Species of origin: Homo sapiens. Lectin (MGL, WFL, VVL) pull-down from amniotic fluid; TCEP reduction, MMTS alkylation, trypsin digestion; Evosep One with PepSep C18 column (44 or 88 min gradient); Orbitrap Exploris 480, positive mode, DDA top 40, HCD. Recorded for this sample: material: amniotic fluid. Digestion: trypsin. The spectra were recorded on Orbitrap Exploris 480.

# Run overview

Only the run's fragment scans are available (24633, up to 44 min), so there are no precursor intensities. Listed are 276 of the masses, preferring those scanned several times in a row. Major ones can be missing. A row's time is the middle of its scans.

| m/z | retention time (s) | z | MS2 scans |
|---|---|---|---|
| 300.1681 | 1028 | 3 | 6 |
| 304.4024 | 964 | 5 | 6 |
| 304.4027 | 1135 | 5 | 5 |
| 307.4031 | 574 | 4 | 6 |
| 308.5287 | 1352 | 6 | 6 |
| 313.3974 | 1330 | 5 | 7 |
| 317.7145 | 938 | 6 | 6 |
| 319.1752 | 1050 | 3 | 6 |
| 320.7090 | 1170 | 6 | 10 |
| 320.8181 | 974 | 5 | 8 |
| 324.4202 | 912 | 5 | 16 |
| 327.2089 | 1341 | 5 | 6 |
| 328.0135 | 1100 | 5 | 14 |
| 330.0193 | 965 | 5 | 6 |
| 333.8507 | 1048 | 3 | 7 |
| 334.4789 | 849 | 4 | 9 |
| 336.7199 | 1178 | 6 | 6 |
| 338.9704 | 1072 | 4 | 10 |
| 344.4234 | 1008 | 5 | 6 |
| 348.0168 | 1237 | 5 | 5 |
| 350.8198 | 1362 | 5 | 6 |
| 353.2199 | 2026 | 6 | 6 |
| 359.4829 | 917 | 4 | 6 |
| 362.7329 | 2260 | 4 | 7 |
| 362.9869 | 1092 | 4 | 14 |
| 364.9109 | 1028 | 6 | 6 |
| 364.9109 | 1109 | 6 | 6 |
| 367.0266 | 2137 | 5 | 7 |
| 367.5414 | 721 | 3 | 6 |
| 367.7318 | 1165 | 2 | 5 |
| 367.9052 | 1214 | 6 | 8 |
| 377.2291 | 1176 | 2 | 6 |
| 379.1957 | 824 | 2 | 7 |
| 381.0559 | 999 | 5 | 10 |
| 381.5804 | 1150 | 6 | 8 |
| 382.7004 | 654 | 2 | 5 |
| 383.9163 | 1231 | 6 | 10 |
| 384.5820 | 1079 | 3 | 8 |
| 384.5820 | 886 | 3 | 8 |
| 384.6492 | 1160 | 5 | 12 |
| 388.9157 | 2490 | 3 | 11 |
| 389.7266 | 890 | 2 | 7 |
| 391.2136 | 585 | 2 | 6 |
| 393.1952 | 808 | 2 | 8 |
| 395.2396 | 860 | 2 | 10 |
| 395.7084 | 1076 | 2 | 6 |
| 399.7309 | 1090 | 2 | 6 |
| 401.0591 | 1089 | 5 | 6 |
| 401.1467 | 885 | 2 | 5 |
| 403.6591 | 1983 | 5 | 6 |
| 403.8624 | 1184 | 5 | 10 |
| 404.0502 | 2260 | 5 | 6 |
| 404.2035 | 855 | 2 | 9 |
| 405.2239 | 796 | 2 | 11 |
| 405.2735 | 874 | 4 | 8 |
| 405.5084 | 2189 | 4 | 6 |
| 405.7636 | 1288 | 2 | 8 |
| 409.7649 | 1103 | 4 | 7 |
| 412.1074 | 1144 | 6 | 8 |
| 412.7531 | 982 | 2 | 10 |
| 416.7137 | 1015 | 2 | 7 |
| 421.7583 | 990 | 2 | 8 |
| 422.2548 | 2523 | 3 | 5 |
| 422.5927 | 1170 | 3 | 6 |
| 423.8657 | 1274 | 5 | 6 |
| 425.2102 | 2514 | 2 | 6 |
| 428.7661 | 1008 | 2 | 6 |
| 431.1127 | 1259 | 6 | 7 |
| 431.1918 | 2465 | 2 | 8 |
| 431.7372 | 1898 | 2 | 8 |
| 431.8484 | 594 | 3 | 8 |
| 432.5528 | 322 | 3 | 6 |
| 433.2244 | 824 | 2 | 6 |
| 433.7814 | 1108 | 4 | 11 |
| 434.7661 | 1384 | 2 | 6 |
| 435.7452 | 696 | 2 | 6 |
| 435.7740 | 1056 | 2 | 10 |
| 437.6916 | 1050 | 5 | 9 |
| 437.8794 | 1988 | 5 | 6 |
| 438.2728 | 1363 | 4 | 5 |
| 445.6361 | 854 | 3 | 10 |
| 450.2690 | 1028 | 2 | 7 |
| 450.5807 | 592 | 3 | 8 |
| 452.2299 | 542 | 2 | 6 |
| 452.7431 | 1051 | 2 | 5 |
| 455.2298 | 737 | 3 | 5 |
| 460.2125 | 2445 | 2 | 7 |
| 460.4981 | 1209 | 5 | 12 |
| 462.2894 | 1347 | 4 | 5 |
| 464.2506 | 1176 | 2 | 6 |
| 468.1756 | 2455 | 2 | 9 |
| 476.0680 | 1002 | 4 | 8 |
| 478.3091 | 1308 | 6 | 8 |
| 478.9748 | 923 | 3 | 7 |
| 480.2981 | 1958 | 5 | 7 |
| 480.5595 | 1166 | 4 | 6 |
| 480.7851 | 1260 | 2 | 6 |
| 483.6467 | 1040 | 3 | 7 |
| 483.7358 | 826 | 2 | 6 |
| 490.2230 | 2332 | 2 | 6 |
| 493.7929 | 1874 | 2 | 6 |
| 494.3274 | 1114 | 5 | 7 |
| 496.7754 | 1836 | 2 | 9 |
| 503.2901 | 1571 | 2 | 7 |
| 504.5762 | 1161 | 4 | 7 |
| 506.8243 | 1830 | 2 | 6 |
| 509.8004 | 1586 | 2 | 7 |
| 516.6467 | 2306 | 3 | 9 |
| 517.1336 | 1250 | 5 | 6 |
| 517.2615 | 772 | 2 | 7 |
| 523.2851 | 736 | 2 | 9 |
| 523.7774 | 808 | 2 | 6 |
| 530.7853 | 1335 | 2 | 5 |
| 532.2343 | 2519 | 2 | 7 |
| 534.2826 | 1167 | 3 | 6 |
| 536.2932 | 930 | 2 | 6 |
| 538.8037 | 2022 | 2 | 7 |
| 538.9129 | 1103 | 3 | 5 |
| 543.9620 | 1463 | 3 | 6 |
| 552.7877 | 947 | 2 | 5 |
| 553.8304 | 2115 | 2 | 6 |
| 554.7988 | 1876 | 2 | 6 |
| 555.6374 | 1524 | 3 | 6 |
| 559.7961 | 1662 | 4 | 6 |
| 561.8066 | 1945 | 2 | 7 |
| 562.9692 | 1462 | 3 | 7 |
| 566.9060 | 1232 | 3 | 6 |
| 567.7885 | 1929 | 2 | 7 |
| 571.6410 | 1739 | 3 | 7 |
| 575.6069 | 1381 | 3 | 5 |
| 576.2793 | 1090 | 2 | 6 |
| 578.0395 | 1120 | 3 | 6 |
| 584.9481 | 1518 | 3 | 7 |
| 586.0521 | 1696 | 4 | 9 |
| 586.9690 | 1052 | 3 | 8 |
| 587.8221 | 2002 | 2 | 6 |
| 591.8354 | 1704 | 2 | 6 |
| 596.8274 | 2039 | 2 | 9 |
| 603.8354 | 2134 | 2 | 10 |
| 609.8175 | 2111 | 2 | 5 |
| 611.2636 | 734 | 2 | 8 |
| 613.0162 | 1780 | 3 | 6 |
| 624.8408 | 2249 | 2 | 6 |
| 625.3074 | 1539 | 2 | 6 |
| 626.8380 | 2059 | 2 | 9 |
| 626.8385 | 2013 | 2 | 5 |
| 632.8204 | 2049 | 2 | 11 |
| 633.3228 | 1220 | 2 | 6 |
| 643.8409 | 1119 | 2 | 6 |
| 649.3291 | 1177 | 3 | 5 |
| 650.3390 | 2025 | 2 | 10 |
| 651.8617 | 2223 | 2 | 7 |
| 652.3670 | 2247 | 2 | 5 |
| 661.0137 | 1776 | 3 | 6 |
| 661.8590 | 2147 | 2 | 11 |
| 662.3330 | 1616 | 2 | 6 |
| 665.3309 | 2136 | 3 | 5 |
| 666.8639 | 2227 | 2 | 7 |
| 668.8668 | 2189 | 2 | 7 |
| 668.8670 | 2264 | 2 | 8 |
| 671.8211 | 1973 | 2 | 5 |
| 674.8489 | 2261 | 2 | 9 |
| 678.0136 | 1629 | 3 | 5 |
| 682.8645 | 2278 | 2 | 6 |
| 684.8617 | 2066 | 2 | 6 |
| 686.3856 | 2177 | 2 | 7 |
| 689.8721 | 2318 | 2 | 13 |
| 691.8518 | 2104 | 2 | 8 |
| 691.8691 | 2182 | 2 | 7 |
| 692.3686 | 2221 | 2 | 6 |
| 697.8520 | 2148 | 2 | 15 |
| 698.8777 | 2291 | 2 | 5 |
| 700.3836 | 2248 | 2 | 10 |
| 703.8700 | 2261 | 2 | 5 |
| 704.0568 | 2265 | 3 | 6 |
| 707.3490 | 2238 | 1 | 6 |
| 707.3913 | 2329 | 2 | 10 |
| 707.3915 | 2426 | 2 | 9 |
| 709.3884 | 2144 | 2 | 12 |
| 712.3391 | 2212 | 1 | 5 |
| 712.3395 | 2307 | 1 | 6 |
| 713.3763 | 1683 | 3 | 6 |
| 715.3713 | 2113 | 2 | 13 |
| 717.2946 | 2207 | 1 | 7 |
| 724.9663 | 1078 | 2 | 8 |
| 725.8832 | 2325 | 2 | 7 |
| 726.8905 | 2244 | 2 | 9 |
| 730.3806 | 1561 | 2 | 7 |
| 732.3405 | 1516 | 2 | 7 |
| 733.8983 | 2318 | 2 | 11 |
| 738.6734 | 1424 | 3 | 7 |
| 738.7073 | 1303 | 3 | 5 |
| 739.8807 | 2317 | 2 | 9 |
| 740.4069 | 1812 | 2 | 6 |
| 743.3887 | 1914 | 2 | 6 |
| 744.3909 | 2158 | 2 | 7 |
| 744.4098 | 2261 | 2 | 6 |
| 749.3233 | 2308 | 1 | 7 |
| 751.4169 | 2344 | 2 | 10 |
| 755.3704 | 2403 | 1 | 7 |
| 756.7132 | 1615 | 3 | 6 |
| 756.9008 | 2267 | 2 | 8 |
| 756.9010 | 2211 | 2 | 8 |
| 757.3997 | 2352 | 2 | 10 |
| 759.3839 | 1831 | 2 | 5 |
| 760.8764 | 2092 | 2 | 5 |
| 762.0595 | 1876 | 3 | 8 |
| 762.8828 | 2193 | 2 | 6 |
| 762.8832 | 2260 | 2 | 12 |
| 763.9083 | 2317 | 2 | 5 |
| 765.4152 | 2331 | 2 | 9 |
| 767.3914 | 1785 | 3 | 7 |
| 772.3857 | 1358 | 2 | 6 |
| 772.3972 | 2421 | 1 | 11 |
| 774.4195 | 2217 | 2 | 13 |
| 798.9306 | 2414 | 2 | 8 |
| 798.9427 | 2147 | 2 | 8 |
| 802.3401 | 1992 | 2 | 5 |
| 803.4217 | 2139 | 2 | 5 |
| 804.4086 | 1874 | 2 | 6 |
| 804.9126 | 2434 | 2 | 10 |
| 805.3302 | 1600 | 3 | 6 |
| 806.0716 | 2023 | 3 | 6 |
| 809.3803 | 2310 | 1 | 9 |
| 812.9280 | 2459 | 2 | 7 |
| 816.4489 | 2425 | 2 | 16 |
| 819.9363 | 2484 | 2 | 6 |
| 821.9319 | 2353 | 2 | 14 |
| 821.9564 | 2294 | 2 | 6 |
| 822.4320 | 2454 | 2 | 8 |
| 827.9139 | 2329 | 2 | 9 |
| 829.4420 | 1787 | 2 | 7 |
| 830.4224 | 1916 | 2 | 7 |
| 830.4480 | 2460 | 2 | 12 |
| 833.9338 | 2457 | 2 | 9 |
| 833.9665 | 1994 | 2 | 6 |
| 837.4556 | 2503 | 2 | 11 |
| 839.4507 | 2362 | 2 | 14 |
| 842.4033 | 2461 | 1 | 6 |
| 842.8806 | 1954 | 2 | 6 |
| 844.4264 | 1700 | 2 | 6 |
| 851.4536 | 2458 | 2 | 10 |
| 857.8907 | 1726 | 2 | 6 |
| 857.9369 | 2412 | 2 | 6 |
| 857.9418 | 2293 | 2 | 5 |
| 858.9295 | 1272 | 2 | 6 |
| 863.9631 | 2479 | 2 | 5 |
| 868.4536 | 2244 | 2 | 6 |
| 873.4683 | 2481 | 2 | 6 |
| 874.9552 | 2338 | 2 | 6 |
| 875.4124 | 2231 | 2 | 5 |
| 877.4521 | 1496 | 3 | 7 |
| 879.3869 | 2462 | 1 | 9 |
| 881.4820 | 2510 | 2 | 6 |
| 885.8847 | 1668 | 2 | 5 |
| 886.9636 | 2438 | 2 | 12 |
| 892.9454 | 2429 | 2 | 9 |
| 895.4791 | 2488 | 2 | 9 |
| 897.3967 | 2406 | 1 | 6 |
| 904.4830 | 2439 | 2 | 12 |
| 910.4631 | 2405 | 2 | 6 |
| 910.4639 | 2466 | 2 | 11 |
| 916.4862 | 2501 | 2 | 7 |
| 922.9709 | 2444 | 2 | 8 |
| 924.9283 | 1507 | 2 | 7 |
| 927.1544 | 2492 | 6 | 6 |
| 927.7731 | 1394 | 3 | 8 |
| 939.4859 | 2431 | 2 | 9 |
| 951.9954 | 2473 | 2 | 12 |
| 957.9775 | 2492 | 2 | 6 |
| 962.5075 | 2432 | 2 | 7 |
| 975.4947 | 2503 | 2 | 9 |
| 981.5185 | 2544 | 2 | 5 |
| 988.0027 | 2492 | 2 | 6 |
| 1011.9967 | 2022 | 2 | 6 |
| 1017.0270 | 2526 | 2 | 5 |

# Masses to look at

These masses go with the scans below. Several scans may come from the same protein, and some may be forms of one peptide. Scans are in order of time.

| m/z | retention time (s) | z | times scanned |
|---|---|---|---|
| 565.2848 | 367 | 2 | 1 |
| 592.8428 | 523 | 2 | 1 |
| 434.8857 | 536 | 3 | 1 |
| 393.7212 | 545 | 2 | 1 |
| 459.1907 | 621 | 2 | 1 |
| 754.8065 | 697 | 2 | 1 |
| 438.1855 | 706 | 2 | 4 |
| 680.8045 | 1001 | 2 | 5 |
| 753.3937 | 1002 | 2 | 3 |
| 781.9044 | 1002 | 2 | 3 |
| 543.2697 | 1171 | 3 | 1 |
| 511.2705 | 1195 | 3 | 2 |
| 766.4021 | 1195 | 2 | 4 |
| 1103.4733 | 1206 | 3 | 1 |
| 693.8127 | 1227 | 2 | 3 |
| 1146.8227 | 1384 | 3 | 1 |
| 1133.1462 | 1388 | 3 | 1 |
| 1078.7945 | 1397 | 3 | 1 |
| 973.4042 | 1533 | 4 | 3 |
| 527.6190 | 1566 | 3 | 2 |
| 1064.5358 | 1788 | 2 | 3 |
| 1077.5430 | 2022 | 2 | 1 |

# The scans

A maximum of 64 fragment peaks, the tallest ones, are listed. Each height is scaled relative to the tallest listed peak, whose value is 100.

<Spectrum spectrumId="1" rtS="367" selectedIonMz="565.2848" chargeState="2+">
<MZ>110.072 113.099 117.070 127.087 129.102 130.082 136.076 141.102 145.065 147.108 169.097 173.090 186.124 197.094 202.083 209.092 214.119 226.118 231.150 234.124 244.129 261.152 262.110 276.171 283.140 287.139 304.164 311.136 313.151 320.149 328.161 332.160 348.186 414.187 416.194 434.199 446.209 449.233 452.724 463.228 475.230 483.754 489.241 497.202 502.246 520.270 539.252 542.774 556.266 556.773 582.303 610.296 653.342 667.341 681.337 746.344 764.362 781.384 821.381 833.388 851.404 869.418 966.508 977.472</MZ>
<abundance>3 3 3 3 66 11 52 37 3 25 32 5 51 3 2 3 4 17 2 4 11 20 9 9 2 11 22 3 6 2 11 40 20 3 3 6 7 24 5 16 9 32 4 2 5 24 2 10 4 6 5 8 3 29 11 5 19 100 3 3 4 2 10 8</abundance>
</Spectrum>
Ranking:
1. YK(+57.02)NFATSNK, 90%
Assignments: 129.10 [y1-H2O]; 136.08 [imm. Y]; 202.08 [internal SN]; 244.13 [y2-NH3]; 261.15 [y2]; 332.16 [b2-NH3]; 348.19 [y3]; 434.20 [internal NFAT]; 446.21 [b3-NH3]; 449.23 [y4]; 463.23 [b3]; 483.75 [y8 2+]; 520.27 [y5]; 556.77 [precursor-NH3 2+]; 582.30 [a4]; 610.30 [b4]; 653.34 [a5]; 667.34 [y6]; 681.34 [b5]; 764.36 [b6-H2O]; 781.38 [y7]; 851.40 [b7-H2O]; 869.42 [b7]; 966.51 [y8]

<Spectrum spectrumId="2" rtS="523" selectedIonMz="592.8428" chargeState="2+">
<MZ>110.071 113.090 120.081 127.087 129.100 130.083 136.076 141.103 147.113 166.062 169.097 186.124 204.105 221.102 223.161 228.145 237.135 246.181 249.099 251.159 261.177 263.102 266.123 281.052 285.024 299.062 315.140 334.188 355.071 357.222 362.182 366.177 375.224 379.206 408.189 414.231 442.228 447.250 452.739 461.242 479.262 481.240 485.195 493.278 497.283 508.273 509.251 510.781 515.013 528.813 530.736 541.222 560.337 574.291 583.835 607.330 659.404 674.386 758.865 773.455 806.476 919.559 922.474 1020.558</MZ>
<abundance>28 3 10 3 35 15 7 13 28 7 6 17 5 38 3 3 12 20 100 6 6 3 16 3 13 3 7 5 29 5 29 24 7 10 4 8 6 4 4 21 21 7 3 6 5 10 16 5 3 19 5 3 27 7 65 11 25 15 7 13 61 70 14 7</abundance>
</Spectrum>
Ranking:
1. QHLFVK(+57.02)EVK, 70%
2. something else, 30%
Assignments: 110.07 [imm. H]; 120.08 [imm. F]; 147.11 [y1]; 246.18 [y2]; 249.10 [b2-NH3]; 266.12 [b2]; 362.18 [b3-NH3]; 375.22 [y3]; 379.21 [b3]; 414.23 [internal VK(+57.02)E]; 461.24 [b7-H2O 2+]; 497.28 [internal HLFV]; 508.27 [b4-H2O]; 509.25 [b4-NH3]; 510.78 [b8-H2O 2+]; 528.81 [y8 2+]; 560.34 [y4]; 583.84 [precursor-H2O 2+]; 607.33 [b5-H2O]; 659.40 [y5]; 806.48 [y6]; 919.56 [y7]; 922.47 [b7-NH3]; 1020.56 [b8-H2O]

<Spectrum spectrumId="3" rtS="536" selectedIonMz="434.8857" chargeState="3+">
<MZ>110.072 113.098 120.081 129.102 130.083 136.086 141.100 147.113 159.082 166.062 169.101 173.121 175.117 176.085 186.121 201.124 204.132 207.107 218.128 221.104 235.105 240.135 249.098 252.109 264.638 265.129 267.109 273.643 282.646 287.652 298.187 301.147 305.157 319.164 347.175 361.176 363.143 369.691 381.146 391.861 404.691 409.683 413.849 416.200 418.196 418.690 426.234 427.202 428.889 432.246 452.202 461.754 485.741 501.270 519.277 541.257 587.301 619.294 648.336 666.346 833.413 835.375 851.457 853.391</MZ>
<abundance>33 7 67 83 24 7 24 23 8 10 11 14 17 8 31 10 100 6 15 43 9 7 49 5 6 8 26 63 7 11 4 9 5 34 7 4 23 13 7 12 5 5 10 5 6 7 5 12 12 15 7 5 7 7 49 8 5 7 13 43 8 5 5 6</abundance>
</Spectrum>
Ranking:
1. EHNAK(+57.02)FSLDGK, 90%
Assignments: 110.07 [imm. H]; 120.08 [imm. F]; 129.10 [y1-H2O]; 147.11 [y1]; 201.12 [internal SL]; 204.13 [y2]; 249.10 [b2-H2O]; 252.11 [internal HN]; 267.11 [b2]; 301.15 [y3-H2O]; 319.16 [y3]; 363.14 [b3-H2O]; 381.15 [b3]; 426.23 [y7 2+]; 427.20 [b7-H2O 2+]; 428.89 [precursor-H2O 3+]; 432.25 [y4]; 461.75 [y8 2+]; 501.27 [y5-H2O]; 519.28 [y5]; 541.26 [b9-H2O 2+]; 587.30 [y10 2+]; 619.29 [b5-H2O]; 648.34 [y6-H2O]; 666.35 [y6]; 851.46 [y7]; 853.39 [b7-H2O]

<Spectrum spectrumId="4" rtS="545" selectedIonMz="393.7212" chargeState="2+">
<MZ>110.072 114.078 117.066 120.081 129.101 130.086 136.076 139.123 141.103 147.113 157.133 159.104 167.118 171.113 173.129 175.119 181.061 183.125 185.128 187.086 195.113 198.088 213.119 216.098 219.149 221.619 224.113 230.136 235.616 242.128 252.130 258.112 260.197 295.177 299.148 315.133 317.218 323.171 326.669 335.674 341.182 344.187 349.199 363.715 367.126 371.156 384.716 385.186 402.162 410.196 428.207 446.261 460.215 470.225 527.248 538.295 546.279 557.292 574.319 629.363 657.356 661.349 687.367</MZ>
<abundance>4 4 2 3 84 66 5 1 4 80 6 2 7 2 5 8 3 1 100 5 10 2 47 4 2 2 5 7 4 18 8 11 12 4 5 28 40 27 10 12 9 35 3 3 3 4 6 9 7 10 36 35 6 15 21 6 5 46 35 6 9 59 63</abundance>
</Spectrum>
Ranking:
1. (+26.02)-VSQEGLK, 80%
2. something else, 20%
Assignments: 129.10 [y1-H2O]; 130.09 [y1-NH3]; 147.11 [y1]; 171.11 [internal GL]; 185.13 [a2]; 195.11 [b2-H2O]; 198.09 [internal SQ-H2O]; 216.10 [internal SQ]; 260.20 [y2]; 317.22 [y3]; 323.17 [b3-H2O]; 341.18 [b3]; 384.72 [precursor-H2O 2+]; 402.16 [internal SQEG]; 446.26 [y4]; 470.23 [b4]; 527.25 [b5]; 557.29 [y5-NH3]; 574.32 [y5]; 661.35 [y6]

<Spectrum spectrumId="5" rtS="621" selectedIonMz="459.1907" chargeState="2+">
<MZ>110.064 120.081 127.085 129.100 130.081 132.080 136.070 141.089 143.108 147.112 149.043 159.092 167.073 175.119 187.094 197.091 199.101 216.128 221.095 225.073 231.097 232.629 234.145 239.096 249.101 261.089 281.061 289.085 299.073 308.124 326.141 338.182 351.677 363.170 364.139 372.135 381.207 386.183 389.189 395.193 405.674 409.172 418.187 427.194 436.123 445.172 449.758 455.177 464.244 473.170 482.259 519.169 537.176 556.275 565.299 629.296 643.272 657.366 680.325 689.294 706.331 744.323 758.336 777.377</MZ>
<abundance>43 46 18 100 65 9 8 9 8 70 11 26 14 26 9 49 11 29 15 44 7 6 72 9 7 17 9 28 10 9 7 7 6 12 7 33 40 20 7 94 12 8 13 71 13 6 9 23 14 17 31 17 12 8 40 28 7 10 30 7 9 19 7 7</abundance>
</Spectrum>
Ranking:
1. (+42.01)-MDM(+15.99)TFSK, 90%
Assignments: 120.08 [imm. F]; 147.11 [y1]; 232.63 [y4-H2O 2+]; 234.15 [y2]; 261.09 [a2]; 289.09 [b2]; 381.21 [y3]; 427.19 [precursor-CH4SO 2+]; 436.12 [b3]; 464.24 [y4-H2O]; 473.17 [b4-CH4SO]; 482.26 [y4]; 537.18 [b4]; 565.30 [y5-CH4SO]; 629.30 [y5]; 680.33 [y6-CH4SO]; 744.32 [y6]

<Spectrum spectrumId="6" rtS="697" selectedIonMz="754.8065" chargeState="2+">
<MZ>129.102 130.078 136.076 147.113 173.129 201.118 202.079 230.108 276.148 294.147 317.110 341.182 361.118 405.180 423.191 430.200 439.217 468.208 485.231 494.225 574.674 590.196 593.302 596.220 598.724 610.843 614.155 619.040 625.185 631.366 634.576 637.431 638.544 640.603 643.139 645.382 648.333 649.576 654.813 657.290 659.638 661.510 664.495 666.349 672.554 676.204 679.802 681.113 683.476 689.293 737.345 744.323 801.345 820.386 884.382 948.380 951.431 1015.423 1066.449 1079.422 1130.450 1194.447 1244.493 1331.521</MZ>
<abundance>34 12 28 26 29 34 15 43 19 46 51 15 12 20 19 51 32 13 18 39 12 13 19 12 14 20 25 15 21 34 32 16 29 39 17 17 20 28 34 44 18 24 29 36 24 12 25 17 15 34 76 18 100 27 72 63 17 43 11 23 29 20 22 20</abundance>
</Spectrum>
Ranking:
1. LSNDMM(+15.99)GSYAEM(+15.99)K, 98%
Assignments: 129.10 [y1-H2O]; 136.08 [imm. Y]; 147.11 [y1]; 173.13 [a2]; 294.15 [y2]; 317.11 [internal SND]; 361.12 [internal NDM]; 405.18 [y3-H2O]; 423.19 [y3]; 494.23 [y4]; 657.29 [y5]; 737.35 [y7-CH4SO]; 744.32 [y6]; 801.35 [y7]; 884.38 [y8-CH4SO]; 948.38 [y8]; 1015.42 [y9-CH4SO]; 1079.42 [y9]; 1130.45 [y10-CH4SO]; 1194.45 [y10]; 1244.49 [y11-CH4SO]; 1331.52 [y12-CH4SO]

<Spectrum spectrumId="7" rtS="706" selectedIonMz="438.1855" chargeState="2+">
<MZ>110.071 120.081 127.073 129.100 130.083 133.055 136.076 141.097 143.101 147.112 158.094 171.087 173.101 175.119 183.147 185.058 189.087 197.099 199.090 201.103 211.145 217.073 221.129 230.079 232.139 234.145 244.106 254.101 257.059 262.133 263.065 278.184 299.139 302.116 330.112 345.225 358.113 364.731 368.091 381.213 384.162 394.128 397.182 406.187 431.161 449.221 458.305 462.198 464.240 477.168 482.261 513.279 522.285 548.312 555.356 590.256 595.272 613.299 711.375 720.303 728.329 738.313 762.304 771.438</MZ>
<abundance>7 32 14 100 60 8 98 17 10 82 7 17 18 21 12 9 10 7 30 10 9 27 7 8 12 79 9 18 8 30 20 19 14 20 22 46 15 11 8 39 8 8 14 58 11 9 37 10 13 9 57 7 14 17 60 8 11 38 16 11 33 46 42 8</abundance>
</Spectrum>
Compared with scan 5, this peptide measures about 42.01 Da lighter. Recurring here: scan 5's y1, y2, y3 and y4.
Ranking:
1. M(+15.99)DMTFSK, 99%
Assignments: 120.08 [imm. F]; 147.11 [y1]; 234.15 [y2]; 330.11 [b3-CH4SO]; 381.21 [y3]; 406.19 [precursor-CH4SO 2+]; 431.16 [b4-CH4SO]; 482.26 [y4]; 613.30 [y5]; 728.33 [y6]

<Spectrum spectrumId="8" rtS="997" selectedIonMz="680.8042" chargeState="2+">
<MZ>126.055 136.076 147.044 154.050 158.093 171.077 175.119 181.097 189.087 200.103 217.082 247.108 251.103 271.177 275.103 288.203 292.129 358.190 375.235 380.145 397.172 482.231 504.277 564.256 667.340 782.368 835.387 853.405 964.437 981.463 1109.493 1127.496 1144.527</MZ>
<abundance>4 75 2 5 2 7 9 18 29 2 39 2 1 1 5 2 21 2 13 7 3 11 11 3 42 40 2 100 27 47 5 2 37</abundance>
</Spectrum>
Ranking:
1. SEYQADYESLR, 99%
Assignments: 136.08 [imm. Y]; 158.09 [y1-NH3]; 175.12 [y1]; 189.09 [a2]; 200.10 [internal QA]; 217.08 [b2]; 271.18 [y2-NH3]; 288.20 [y2]; 292.13 [internal YQ]; 375.24 [y3]; 380.15 [b3]; 482.23 [y8-H2O 2+]; 504.28 [y4]; 564.26 [y9-NH3 2+]; 667.34 [y5]; 782.37 [y6]; 835.39 [y7-H2O]; 853.41 [y7]; 964.44 [y8-NH3]; 981.46 [y8]; 1127.50 [y9-NH3]; 1144.53 [y9]

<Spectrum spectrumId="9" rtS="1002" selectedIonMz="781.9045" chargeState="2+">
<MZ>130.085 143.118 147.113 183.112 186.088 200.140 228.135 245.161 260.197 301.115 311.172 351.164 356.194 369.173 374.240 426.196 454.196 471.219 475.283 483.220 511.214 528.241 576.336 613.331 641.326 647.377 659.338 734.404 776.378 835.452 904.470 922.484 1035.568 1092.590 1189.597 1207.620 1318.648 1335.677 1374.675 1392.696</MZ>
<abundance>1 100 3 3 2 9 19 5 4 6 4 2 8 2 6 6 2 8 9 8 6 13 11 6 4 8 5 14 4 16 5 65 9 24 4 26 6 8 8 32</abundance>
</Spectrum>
Ranking:
1. (+57.02)-IGQDGISTSATTNLK, 65%
2. something else, 35%
Assignments: 130.09 [y1-NH3]; 143.12 [a1]; 147.11 [y1]; 186.09 [internal GQ]; 200.14 [a2]; 228.14 [b2]; 260.20 [y2]; 301.12 [internal GQD]; 356.19 [b3]; 374.24 [y3]; 454.20 [b4-NH3]; 471.22 [b4]; 475.28 [y4]; 511.21 [b5-NH3]; 528.24 [b5]; 576.34 [y5]; 613.33 [a6]; 641.33 [b6]; 647.38 [y6]; 659.34 [y13-H2O 2+]; 734.40 [y7]; 835.45 [y8]; 904.47 [y9-H2O]; 922.48 [y9]; 1035.57 [y10]; 1092.59 [y11]; 1189.60 [y12-H2O]; 1207.62 [y12]; 1318.65 [y13-NH3]; 1335.68 [y13]; 1374.68 [y14-H2O]; 1392.70 [y14]

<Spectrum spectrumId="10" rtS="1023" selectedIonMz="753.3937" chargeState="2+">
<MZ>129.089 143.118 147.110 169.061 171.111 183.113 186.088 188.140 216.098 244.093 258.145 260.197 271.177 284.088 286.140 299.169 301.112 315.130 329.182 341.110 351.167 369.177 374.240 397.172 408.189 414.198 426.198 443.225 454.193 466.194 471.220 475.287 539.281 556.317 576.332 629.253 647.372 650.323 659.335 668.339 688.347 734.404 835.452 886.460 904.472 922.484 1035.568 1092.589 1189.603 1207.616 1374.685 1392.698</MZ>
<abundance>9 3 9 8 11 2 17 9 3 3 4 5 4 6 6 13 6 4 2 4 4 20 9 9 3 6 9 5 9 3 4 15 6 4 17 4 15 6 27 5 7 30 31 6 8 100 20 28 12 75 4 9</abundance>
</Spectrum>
Ranking:
1. IGQDGISTSATTNLK, 99%
Assignments: 143.12 [a2]; 171.11 [b2]; 186.09 [internal GQ]; 216.10 [internal TN]; 244.09 [internal QD]; 258.15 [internal GIS]; 260.20 [y2]; 271.18 [a3]; 286.14 [internal DGI]; 299.17 [b3]; 301.11 [internal GQD]; 329.18 [internal TNL]; 374.24 [y3]; 397.17 [b4-NH3]; 414.20 [b4]; 443.23 [a5]; 454.19 [b5-NH3]; 471.22 [b5]; 475.29 [y4]; 576.33 [y5]; 647.37 [y6]; 659.34 [y13-H2O 2+]; 668.34 [y13 2+]; 734.40 [y7]; 835.45 [y8]; 904.47 [y9-H2O]; 922.48 [y9]; 1035.57 [y10]; 1092.59 [y11]; 1189.60 [y12-H2O]; 1207.62 [y12]; 1374.69 [y14-H2O]; 1392.70 [y14]

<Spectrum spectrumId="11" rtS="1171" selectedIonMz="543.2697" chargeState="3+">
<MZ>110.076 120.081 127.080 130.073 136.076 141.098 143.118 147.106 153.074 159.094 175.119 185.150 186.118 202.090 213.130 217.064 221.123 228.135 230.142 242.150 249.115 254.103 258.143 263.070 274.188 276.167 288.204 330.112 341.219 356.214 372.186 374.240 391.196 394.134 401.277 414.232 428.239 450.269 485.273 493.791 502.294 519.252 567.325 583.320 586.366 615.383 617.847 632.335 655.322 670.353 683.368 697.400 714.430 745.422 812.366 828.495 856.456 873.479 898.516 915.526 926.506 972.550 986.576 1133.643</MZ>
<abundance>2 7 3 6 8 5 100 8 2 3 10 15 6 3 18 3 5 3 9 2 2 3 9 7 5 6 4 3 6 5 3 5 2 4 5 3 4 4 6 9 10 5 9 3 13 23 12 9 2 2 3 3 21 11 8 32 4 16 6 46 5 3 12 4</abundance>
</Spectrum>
Ranking:
1. M(+15.99)DMTFSK(+57.02)QNALLR, 90%
Assignments: 120.08 [imm. F]; 175.12 [y1]; 263.07 [b2]; 288.20 [y2]; 330.11 [b3-CH4SO]; 450.27 [y7 2+]; 485.27 [y8-NH3 2+]; 493.79 [y8 2+]; 567.33 [y9 2+]; 586.37 [y5]; 617.85 [y10 2+]; 683.37 [y11 2+]; 697.40 [y6-NH3]; 714.43 [y6]; 986.58 [y8]; 1133.64 [y9]

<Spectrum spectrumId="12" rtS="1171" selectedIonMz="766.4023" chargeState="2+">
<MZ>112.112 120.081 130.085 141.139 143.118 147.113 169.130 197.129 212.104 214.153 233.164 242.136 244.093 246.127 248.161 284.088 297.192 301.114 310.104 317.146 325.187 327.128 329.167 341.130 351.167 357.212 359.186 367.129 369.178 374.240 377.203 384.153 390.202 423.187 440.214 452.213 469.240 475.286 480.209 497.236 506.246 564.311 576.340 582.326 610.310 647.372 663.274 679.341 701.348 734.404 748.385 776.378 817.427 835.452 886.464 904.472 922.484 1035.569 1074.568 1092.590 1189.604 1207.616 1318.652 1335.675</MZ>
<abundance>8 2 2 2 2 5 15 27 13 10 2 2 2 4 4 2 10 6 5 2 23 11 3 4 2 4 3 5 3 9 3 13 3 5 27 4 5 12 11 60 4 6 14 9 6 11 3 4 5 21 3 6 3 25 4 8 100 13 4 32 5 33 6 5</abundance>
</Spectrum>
Relative to scan 10, this peptide measures about 26.02 Da heavier. Recurring here: scan 10's y5, y6, y7, y8, y9, y10, y11 and y12. Shifted by that mass: scan 10's b2 to 197.13, b3 to 325.19, b4 to 440.21, b5 to 497.24.
Ranking:
1. (+26.02)-IGQDGISTSATTNLK, 85%
2. something else, 15%
Assignments: 112.11 [a1]; 130.09 [y1-NH3]; 147.11 [y1]; 197.13 [b2]; 244.09 [internal QD]; 297.19 [a3]; 301.11 [internal GQD]; 317.15 [internal TTN]; 325.19 [b3]; 357.21 [y3-NH3]; 374.24 [y3]; 423.19 [b4-NH3]; 440.21 [b4]; 469.24 [a5]; 475.29 [y4]; 480.21 [b5-NH3]; 497.24 [b5]; 576.34 [y5]; 647.37 [y6]; 679.34 [b7-H2O]; 734.40 [y7]; 835.45 [y8]; 904.47 [y9-H2O]; 922.48 [y9]; 1035.57 [y10]; 1092.59 [y11]; 1189.60 [y12-H2O]; 1207.62 [y12]; 1318.65 [y13-NH3]; 1335.68 [y13]

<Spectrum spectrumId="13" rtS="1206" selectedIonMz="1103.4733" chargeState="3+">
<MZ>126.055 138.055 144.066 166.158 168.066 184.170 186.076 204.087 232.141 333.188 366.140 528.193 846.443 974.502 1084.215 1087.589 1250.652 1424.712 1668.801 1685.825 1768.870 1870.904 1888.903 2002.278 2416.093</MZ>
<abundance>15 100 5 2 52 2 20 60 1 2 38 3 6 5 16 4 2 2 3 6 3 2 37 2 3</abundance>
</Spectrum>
Ranking:
1. FN(+1622.58)SSYLQGTNQITGR, 90%
Assignments: 138.06 [ox HexNAc fragment]; 144.07 [ox HexNAc fragment]; 168.07 [ox HexNAc-2H2O]; 186.08 [ox HexNAc-H2O]; 204.09 [ox HexNAc]; 232.14 [y2]; 333.19 [y3]; 366.14 [ox HexHexNAc]; 528.19 [ox Hex2HexNAc]; 846.44 [y8]; 974.50 [y9]; 1087.59 [y10]; 1250.65 [y11]; 1424.71 [y13]; 1685.83 [Y0]; 1888.90 [Y1]; 2416.09 [Y4]

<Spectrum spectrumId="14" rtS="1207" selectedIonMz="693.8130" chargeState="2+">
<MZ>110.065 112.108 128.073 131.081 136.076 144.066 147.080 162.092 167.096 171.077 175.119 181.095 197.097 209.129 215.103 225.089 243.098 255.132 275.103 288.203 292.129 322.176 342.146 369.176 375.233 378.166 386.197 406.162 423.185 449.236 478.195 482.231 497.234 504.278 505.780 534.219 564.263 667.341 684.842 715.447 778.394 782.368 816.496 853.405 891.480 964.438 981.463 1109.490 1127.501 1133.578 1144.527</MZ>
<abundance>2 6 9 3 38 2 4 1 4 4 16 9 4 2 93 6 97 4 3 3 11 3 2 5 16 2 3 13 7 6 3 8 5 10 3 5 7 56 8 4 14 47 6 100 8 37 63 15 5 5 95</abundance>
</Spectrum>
Relative to scan 8, the neutral mass is about 26.02 Da heavier. The peaks in common include that scan's y2, y3, y4, y5, y6, y7, y8 and y9. Moved by the same mass: scan 8's b2 to 243.10, b3 to 406.16.
Ranking:
1. (+26.02)-SEYQADYESLR, 80%
2. something else, 20%
Assignments: 136.08 [imm. Y]; 175.12 [y1]; 215.10 [a2]; 225.09 [b2-H2O]; 243.10 [b2]; 288.20 [y2]; 292.13 [internal YQ]; 375.23 [y3]; 378.17 [a3]; 406.16 [b3]; 478.20 [internal YQAD]; 482.23 [y8-H2O 2+]; 504.28 [y4]; 534.22 [b4]; 667.34 [y5]; 782.37 [y6]; 853.41 [y7]; 964.44 [y8-NH3]; 981.46 [y8]; 1127.50 [y9-NH3]; 1144.53 [y9]

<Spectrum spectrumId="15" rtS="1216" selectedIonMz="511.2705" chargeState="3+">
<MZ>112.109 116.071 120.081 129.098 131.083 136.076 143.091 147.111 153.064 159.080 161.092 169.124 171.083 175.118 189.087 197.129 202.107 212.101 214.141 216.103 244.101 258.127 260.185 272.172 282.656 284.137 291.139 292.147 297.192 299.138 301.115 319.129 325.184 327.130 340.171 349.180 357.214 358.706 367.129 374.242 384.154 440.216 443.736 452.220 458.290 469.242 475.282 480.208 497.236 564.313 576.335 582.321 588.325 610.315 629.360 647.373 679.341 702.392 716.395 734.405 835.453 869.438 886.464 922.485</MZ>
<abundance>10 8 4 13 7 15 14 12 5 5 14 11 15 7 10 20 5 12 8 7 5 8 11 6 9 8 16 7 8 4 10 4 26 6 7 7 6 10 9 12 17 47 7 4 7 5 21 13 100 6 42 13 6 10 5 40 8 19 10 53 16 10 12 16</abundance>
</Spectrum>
The same neutral mass as scan 12, in a different charge state. Shared peaks include that scan's b5, y1, y3, y5, y6, y7, y8 and y9.
Ranking:
1. (+26.02)-IGQDGISTSATTNLK, 90%
Assignments: 147.11 [y1]; 161.09 [internal ST-CO]; 189.09 [internal ST]; 197.13 [b2]; 297.19 [a3]; 301.12 [internal GQD]; 325.18 [b3]; 357.21 [y3-NH3]; 374.24 [y3]; 440.22 [b4]; 469.24 [a5]; 480.21 [b5-NH3]; 497.24 [b5]; 576.34 [y5]; 582.32 [a6]; 610.32 [b6]; 629.36 [y6-H2O]; 647.37 [y6]; 679.34 [b7-H2O]; 716.40 [y7-H2O]; 734.41 [y7]; 835.45 [y8]; 922.49 [y9]

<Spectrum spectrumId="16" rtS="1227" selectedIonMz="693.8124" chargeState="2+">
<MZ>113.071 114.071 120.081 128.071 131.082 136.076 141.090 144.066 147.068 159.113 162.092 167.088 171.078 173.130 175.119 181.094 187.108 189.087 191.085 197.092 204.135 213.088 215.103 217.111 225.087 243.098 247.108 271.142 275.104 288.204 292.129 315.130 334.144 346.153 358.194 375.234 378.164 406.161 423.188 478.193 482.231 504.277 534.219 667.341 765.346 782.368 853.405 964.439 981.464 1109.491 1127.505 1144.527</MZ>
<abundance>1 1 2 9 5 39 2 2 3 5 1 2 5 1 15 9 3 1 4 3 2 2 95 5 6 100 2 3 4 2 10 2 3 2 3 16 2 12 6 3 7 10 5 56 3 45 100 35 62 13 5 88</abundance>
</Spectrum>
Relative to scan 8, the neutral mass is about 26.02 Da heavier. The peaks in common include scan 8's y2, y3, y4, y5, y6, y7, y8 and y9. Shifted by that mass: that scan's b2 to 243.10, b3 to 406.16.
Ranking:
1. (+26.02)-SEYQADYESLR, 80%
2. something else, 20%
Assignments: 136.08 [imm. Y]; 175.12 [y1]; 215.10 [a2]; 225.09 [b2-H2O]; 243.10 [b2]; 288.20 [y2]; 292.13 [internal YQ]; 315.13 [internal QAD]; 375.23 [y3]; 378.16 [a3]; 406.16 [b3]; 478.19 [internal YQAD]; 482.23 [y8-H2O 2+]; 504.28 [y4]; 534.22 [b4]; 667.34 [y5]; 765.35 [y6-NH3]; 782.37 [y6]; 853.41 [y7]; 964.44 [y8-NH3]; 981.46 [y8]; 1127.51 [y9-NH3]; 1144.53 [y9]

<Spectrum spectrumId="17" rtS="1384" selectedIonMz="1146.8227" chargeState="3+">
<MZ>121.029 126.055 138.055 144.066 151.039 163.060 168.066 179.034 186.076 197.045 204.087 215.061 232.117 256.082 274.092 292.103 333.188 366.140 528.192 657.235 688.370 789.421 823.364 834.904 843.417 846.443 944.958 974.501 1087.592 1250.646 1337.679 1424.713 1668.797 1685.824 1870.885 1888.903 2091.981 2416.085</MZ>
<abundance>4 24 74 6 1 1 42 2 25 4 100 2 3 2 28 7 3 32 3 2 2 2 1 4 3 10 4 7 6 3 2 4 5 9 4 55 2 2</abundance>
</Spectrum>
Ranking:
1. FN(+1751.62)SSYLQGTNQITGR via the M+1 peak, 90%
Assignments: 138.06 [ox HexNAc fragment]; 144.07 [ox HexNAc fragment]; 168.07 [ox HexNAc-2H2O]; 186.08 [ox HexNAc-H2O]; 204.09 [ox HexNAc]; 274.09 [ox NeuAc-H2O]; 292.10 [ox NeuAc]; 333.19 [y3]; 366.14 [ox HexHexNAc]; 528.19 [ox Hex2HexNAc]; 657.24 [ox HexHexNAcNeuAc]; 688.37 [y6]; 789.42 [y7]; 823.36 [b7-NH3]; 843.42 [Y0 2+]; 846.44 [y8]; 944.96 [Y1 2+]; 974.50 [y9]; 1087.59 [y10]; 1250.65 [y11]; 1337.68 [y12]; 1424.71 [y13]; 1685.82 [Y0]; 1888.90 [Y1]; 2091.98 [Y2]; 2416.09 [Y4]

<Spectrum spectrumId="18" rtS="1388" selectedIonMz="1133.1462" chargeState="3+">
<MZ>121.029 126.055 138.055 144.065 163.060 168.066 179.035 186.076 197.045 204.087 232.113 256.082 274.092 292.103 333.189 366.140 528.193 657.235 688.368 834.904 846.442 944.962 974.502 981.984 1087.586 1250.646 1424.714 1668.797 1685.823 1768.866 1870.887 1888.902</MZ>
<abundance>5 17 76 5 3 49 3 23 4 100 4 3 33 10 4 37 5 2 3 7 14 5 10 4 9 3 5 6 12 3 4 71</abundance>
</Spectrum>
Ranking:
1. FN(+1710.60)SSYLQGTNQITGR via the M+1 peak, 90%
Assignments: 138.06 [ox HexNAc fragment]; 144.07 [ox HexNAc fragment]; 168.07 [ox HexNAc-2H2O]; 186.08 [ox HexNAc-H2O]; 204.09 [ox HexNAc]; 274.09 [ox NeuAc-H2O]; 292.10 [ox NeuAc]; 333.19 [y3]; 366.14 [ox HexHexNAc]; 528.19 [ox Hex2HexNAc]; 657.24 [ox HexHexNAcNeuAc]; 688.37 [y6]; 846.44 [y8]; 944.96 [Y1 2+]; 974.50 [y9]; 1087.59 [y10]; 1250.65 [y11]; 1424.71 [y13]; 1685.82 [Y0]; 1888.90 [Y1]

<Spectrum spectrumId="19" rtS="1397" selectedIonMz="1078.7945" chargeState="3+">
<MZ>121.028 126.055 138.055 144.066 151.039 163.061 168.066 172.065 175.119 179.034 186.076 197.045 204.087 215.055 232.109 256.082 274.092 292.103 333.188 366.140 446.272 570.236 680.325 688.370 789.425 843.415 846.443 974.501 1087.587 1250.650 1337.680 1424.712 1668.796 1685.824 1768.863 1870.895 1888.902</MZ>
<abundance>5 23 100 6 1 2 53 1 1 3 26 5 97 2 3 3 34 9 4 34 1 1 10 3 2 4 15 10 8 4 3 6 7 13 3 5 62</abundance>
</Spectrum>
Ranking:
1. FN(+1548.54)SSYLQGTNQITGR, 90%
Assignments: 138.06 [ox HexNAc fragment]; 144.07 [ox HexNAc fragment]; 168.07 [ox HexNAc-2H2O]; 175.12 [y1]; 186.08 [ox HexNAc-H2O]; 204.09 [ox HexNAc]; 274.09 [ox NeuAc-H2O]; 292.10 [ox NeuAc]; 333.19 [y3]; 366.14 [ox HexHexNAc]; 446.27 [y4]; 688.37 [y6]; 789.43 [y7]; 843.42 [Y0 2+]; 846.44 [y8]; 974.50 [y9]; 1087.59 [y10]; 1250.65 [y11]; 1337.68 [y12]; 1424.71 [y13]; 1685.82 [Y0]; 1888.90 [Y1]

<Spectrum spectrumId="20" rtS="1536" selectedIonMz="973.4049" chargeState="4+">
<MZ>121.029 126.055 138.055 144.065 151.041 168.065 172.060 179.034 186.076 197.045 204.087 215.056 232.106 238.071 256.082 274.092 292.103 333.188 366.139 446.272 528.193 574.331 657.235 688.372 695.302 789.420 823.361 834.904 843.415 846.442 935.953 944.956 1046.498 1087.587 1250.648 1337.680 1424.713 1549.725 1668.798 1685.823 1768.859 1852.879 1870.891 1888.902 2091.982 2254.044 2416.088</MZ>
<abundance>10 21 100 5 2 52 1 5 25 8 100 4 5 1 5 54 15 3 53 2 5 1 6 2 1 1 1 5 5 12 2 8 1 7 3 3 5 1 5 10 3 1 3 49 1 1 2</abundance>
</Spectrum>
Ranking:
1. FN(+2204.77)SSYLQGTNQITGR, 90%
Assignments: 138.06 [ox HexNAc fragment]; 144.07 [ox HexNAc fragment]; 168.07 [ox HexNAc-2H2O]; 186.08 [ox HexNAc-H2O]; 204.09 [ox HexNAc]; 274.09 [ox NeuAc-H2O]; 292.10 [ox NeuAc]; 333.19 [y3]; 366.14 [ox HexHexNAc]; 446.27 [y4]; 528.19 [ox Hex2HexNAc]; 574.33 [y5]; 657.24 [ox HexHexNAcNeuAc]; 688.37 [y6]; 695.30 [b6-NH3]; 789.42 [y7]; 823.36 [b7-NH3]; 843.42 [Y0 2+]; 846.44 [y8]; 944.96 [Y1 2+]; 1046.50 [Y2 2+]; 1087.59 [y10]; 1250.65 [y11]; 1337.68 [y12]; 1424.71 [y13]; 1685.82 [Y0]; 1888.90 [Y1]; 2091.98 [Y2]; 2254.04 [Y3]; 2416.09 [Y4]

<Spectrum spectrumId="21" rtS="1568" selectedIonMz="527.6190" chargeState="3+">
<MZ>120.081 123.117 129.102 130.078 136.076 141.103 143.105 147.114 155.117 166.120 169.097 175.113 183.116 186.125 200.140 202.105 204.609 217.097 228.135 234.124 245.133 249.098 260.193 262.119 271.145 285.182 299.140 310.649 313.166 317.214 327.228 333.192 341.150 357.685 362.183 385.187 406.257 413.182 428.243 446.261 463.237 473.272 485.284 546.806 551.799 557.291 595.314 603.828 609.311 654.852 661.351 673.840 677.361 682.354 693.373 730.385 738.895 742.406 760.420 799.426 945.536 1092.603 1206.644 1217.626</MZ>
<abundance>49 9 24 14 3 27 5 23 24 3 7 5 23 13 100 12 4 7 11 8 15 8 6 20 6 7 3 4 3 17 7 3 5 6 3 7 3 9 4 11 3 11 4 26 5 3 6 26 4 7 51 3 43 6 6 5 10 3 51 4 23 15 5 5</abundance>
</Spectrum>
Ranking:
1. NIFNFK(+57.02)VSQEGLK, 90%
Assignments: 120.08 [imm. F]; 129.10 [y1-H2O]; 147.11 [y1]; 200.14 [a2]; 228.14 [b2]; 234.12 [internal FN-CO]; 262.12 [internal FN]; 317.21 [y3]; 333.19 [internal FK(+57.02)]; 446.26 [y4]; 473.27 [y8 2+]; 546.81 [y9 2+]; 557.29 [y5-NH3]; 595.31 [y10-NH3 2+]; 603.83 [y10 2+]; 661.35 [y6]; 677.36 [y11 2+]; 742.41 [y7-H2O]; 760.42 [y7]; 945.54 [y8]; 1092.60 [y9]; 1206.64 [y10]

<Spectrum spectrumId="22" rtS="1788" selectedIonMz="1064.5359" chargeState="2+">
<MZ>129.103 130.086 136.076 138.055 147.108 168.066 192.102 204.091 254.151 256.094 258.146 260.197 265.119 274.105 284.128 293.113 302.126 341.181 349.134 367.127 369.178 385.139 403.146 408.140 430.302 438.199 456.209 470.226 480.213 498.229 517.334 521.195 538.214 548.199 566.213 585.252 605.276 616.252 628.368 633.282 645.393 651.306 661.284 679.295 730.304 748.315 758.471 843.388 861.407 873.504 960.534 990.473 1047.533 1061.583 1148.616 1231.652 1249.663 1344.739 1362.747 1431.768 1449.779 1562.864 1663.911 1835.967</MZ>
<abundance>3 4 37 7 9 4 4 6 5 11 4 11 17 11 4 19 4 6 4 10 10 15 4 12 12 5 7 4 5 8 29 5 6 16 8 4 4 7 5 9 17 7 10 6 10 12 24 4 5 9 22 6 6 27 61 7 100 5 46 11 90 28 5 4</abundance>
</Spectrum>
Ranking:
1. YEDGTLSLTSTSDLQSGIIK, 99%
Assignments: 129.10 [y1-H2O]; 130.09 [y1-NH3]; 136.08 [imm. Y]; 256.09 [internal DGT-H2O]; 258.15 [internal SGI]; 260.20 [y2]; 265.12 [a2]; 274.11 [internal DGT]; 293.11 [b2]; 403.15 [internal EDGT]; 408.14 [b3]; 430.30 [y4]; 517.33 [y5]; 538.21 [a5]; 548.20 [b5-H2O]; 566.21 [b5]; 628.37 [y6-NH3]; 645.39 [y6]; 661.28 [b6-H2O]; 679.30 [b6]; 748.32 [b7-H2O]; 758.47 [y7]; 873.50 [y8]; 960.53 [y9]; 1061.58 [y10]; 1148.62 [y11]; 1231.65 [y12-H2O]; 1249.66 [y12]; 1344.74 [y13-H2O]; 1362.75 [y13]; 1431.77 [y14-H2O]; 1449.78 [y14]; 1562.86 [y15]; 1663.91 [y16]; 1835.97 [y18]

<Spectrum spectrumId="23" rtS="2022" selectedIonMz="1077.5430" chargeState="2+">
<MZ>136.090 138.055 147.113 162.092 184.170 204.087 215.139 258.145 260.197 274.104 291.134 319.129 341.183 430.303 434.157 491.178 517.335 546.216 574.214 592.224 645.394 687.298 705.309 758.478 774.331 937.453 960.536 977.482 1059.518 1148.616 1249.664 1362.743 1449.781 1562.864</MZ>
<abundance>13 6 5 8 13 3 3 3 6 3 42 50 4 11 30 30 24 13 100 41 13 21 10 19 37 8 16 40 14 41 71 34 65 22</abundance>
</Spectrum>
Compared with scan 22, the neutral mass is about 26.01 Da heavier. Recurring here: that scan's y6, y7, y9, y11, y12, y13, y14 and y15. Moved by the same mass: scan 22's b2 to 319.13, b3 to 434.16, b5 to 592.22, b6 to 705.31.
Ranking:
1. (+26.02)-YEDGTLSLTSTSDLQSGIIK, 90%
Assignments: 147.11 [y1]; 162.09 [a1]; 215.14 [internal TL]; 258.15 [internal SGI]; 260.20 [y2]; 274.10 [internal DGT]; 291.13 [a2]; 319.13 [b2]; 430.30 [y4]; 434.16 [b3]; 491.18 [b4]; 517.34 [y5]; 574.21 [b5-H2O]; 592.22 [b5]; 645.39 [y6]; 687.30 [b6-H2O]; 705.31 [b6]; 758.48 [y7]; 774.33 [b7-H2O]; 960.54 [y9]; 1148.62 [y11]; 1249.66 [y12]; 1362.74 [y13]; 1449.78 [y14]; 1562.86 [y15]

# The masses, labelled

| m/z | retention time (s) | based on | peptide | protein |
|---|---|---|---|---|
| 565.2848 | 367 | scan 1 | YK(+57.02)NFATSNK | APOB |
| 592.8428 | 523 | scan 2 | QHLFVK(+57.02)EVK (uncertain) | APOB, if the peptide is right |
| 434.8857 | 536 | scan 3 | EHNAK(+57.02)FSLDGK | APOB |
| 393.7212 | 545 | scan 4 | (+26.02)-VSQEGLK (uncertain) | APOB, if the peptide is right |
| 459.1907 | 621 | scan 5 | (+42.01)-MDM(+15.99)TFSK | APOB |
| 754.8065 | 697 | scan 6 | LSNDMM(+15.99)GSYAEM(+15.99)K | APOB |
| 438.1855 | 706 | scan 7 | M(+15.99)DMTFSK | APOB |
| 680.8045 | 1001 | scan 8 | SEYQADYESLR | APOB |
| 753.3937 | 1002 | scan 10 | IGQDGISTSATTNLK | APOB |
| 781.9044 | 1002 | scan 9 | (+57.02)-IGQDGISTSATTNLK (uncertain) | APOB, if the peptide is right |
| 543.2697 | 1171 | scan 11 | M(+15.99)DMTFSK(+57.02)QNALLR | APOB |
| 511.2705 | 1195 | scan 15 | (+26.02)-IGQDGISTSATTNLK | APOB |
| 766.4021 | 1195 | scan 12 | (+26.02)-IGQDGISTSATTNLK | APOB |
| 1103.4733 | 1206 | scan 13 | FN(+1622.58)SSYLQGTNQITGR | APOB |
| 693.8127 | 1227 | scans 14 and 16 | (+26.02)-SEYQADYESLR (uncertain) | APOB, if the peptide is right |
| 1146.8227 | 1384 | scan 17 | FN(+1751.62)SSYLQGTNQITGR via the M+1 peak | APOB |
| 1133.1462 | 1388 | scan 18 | FN(+1710.60)SSYLQGTNQITGR via the M+1 peak | APOB |
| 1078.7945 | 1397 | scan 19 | FN(+1548.54)SSYLQGTNQITGR | APOB |
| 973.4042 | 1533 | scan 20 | FN(+2204.77)SSYLQGTNQITGR | APOB |
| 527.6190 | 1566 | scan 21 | NIFNFK(+57.02)VSQEGLK | APOB |
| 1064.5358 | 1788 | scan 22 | YEDGTLSLTSTSDLQSGIIK | APOB |
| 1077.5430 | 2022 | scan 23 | (+26.02)-YEDGTLSLTSTSDLQSGIIK | APOB |

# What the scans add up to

- Scans 1, 3, 5, 6, 7, 8, 10, 11, 12, 13, 15, 17, 18, 19, 20, 21, 22 and 23: 10 peptides of Apolipoprotein B-100 (APOB, P04114). These scans cover residues 1522-1556, 1578-1610, 1647-1661, 1692-1702 and 1725-1750 of its 4563 residues. Scans 2, 4, 9, 14 and 16 may belong here too.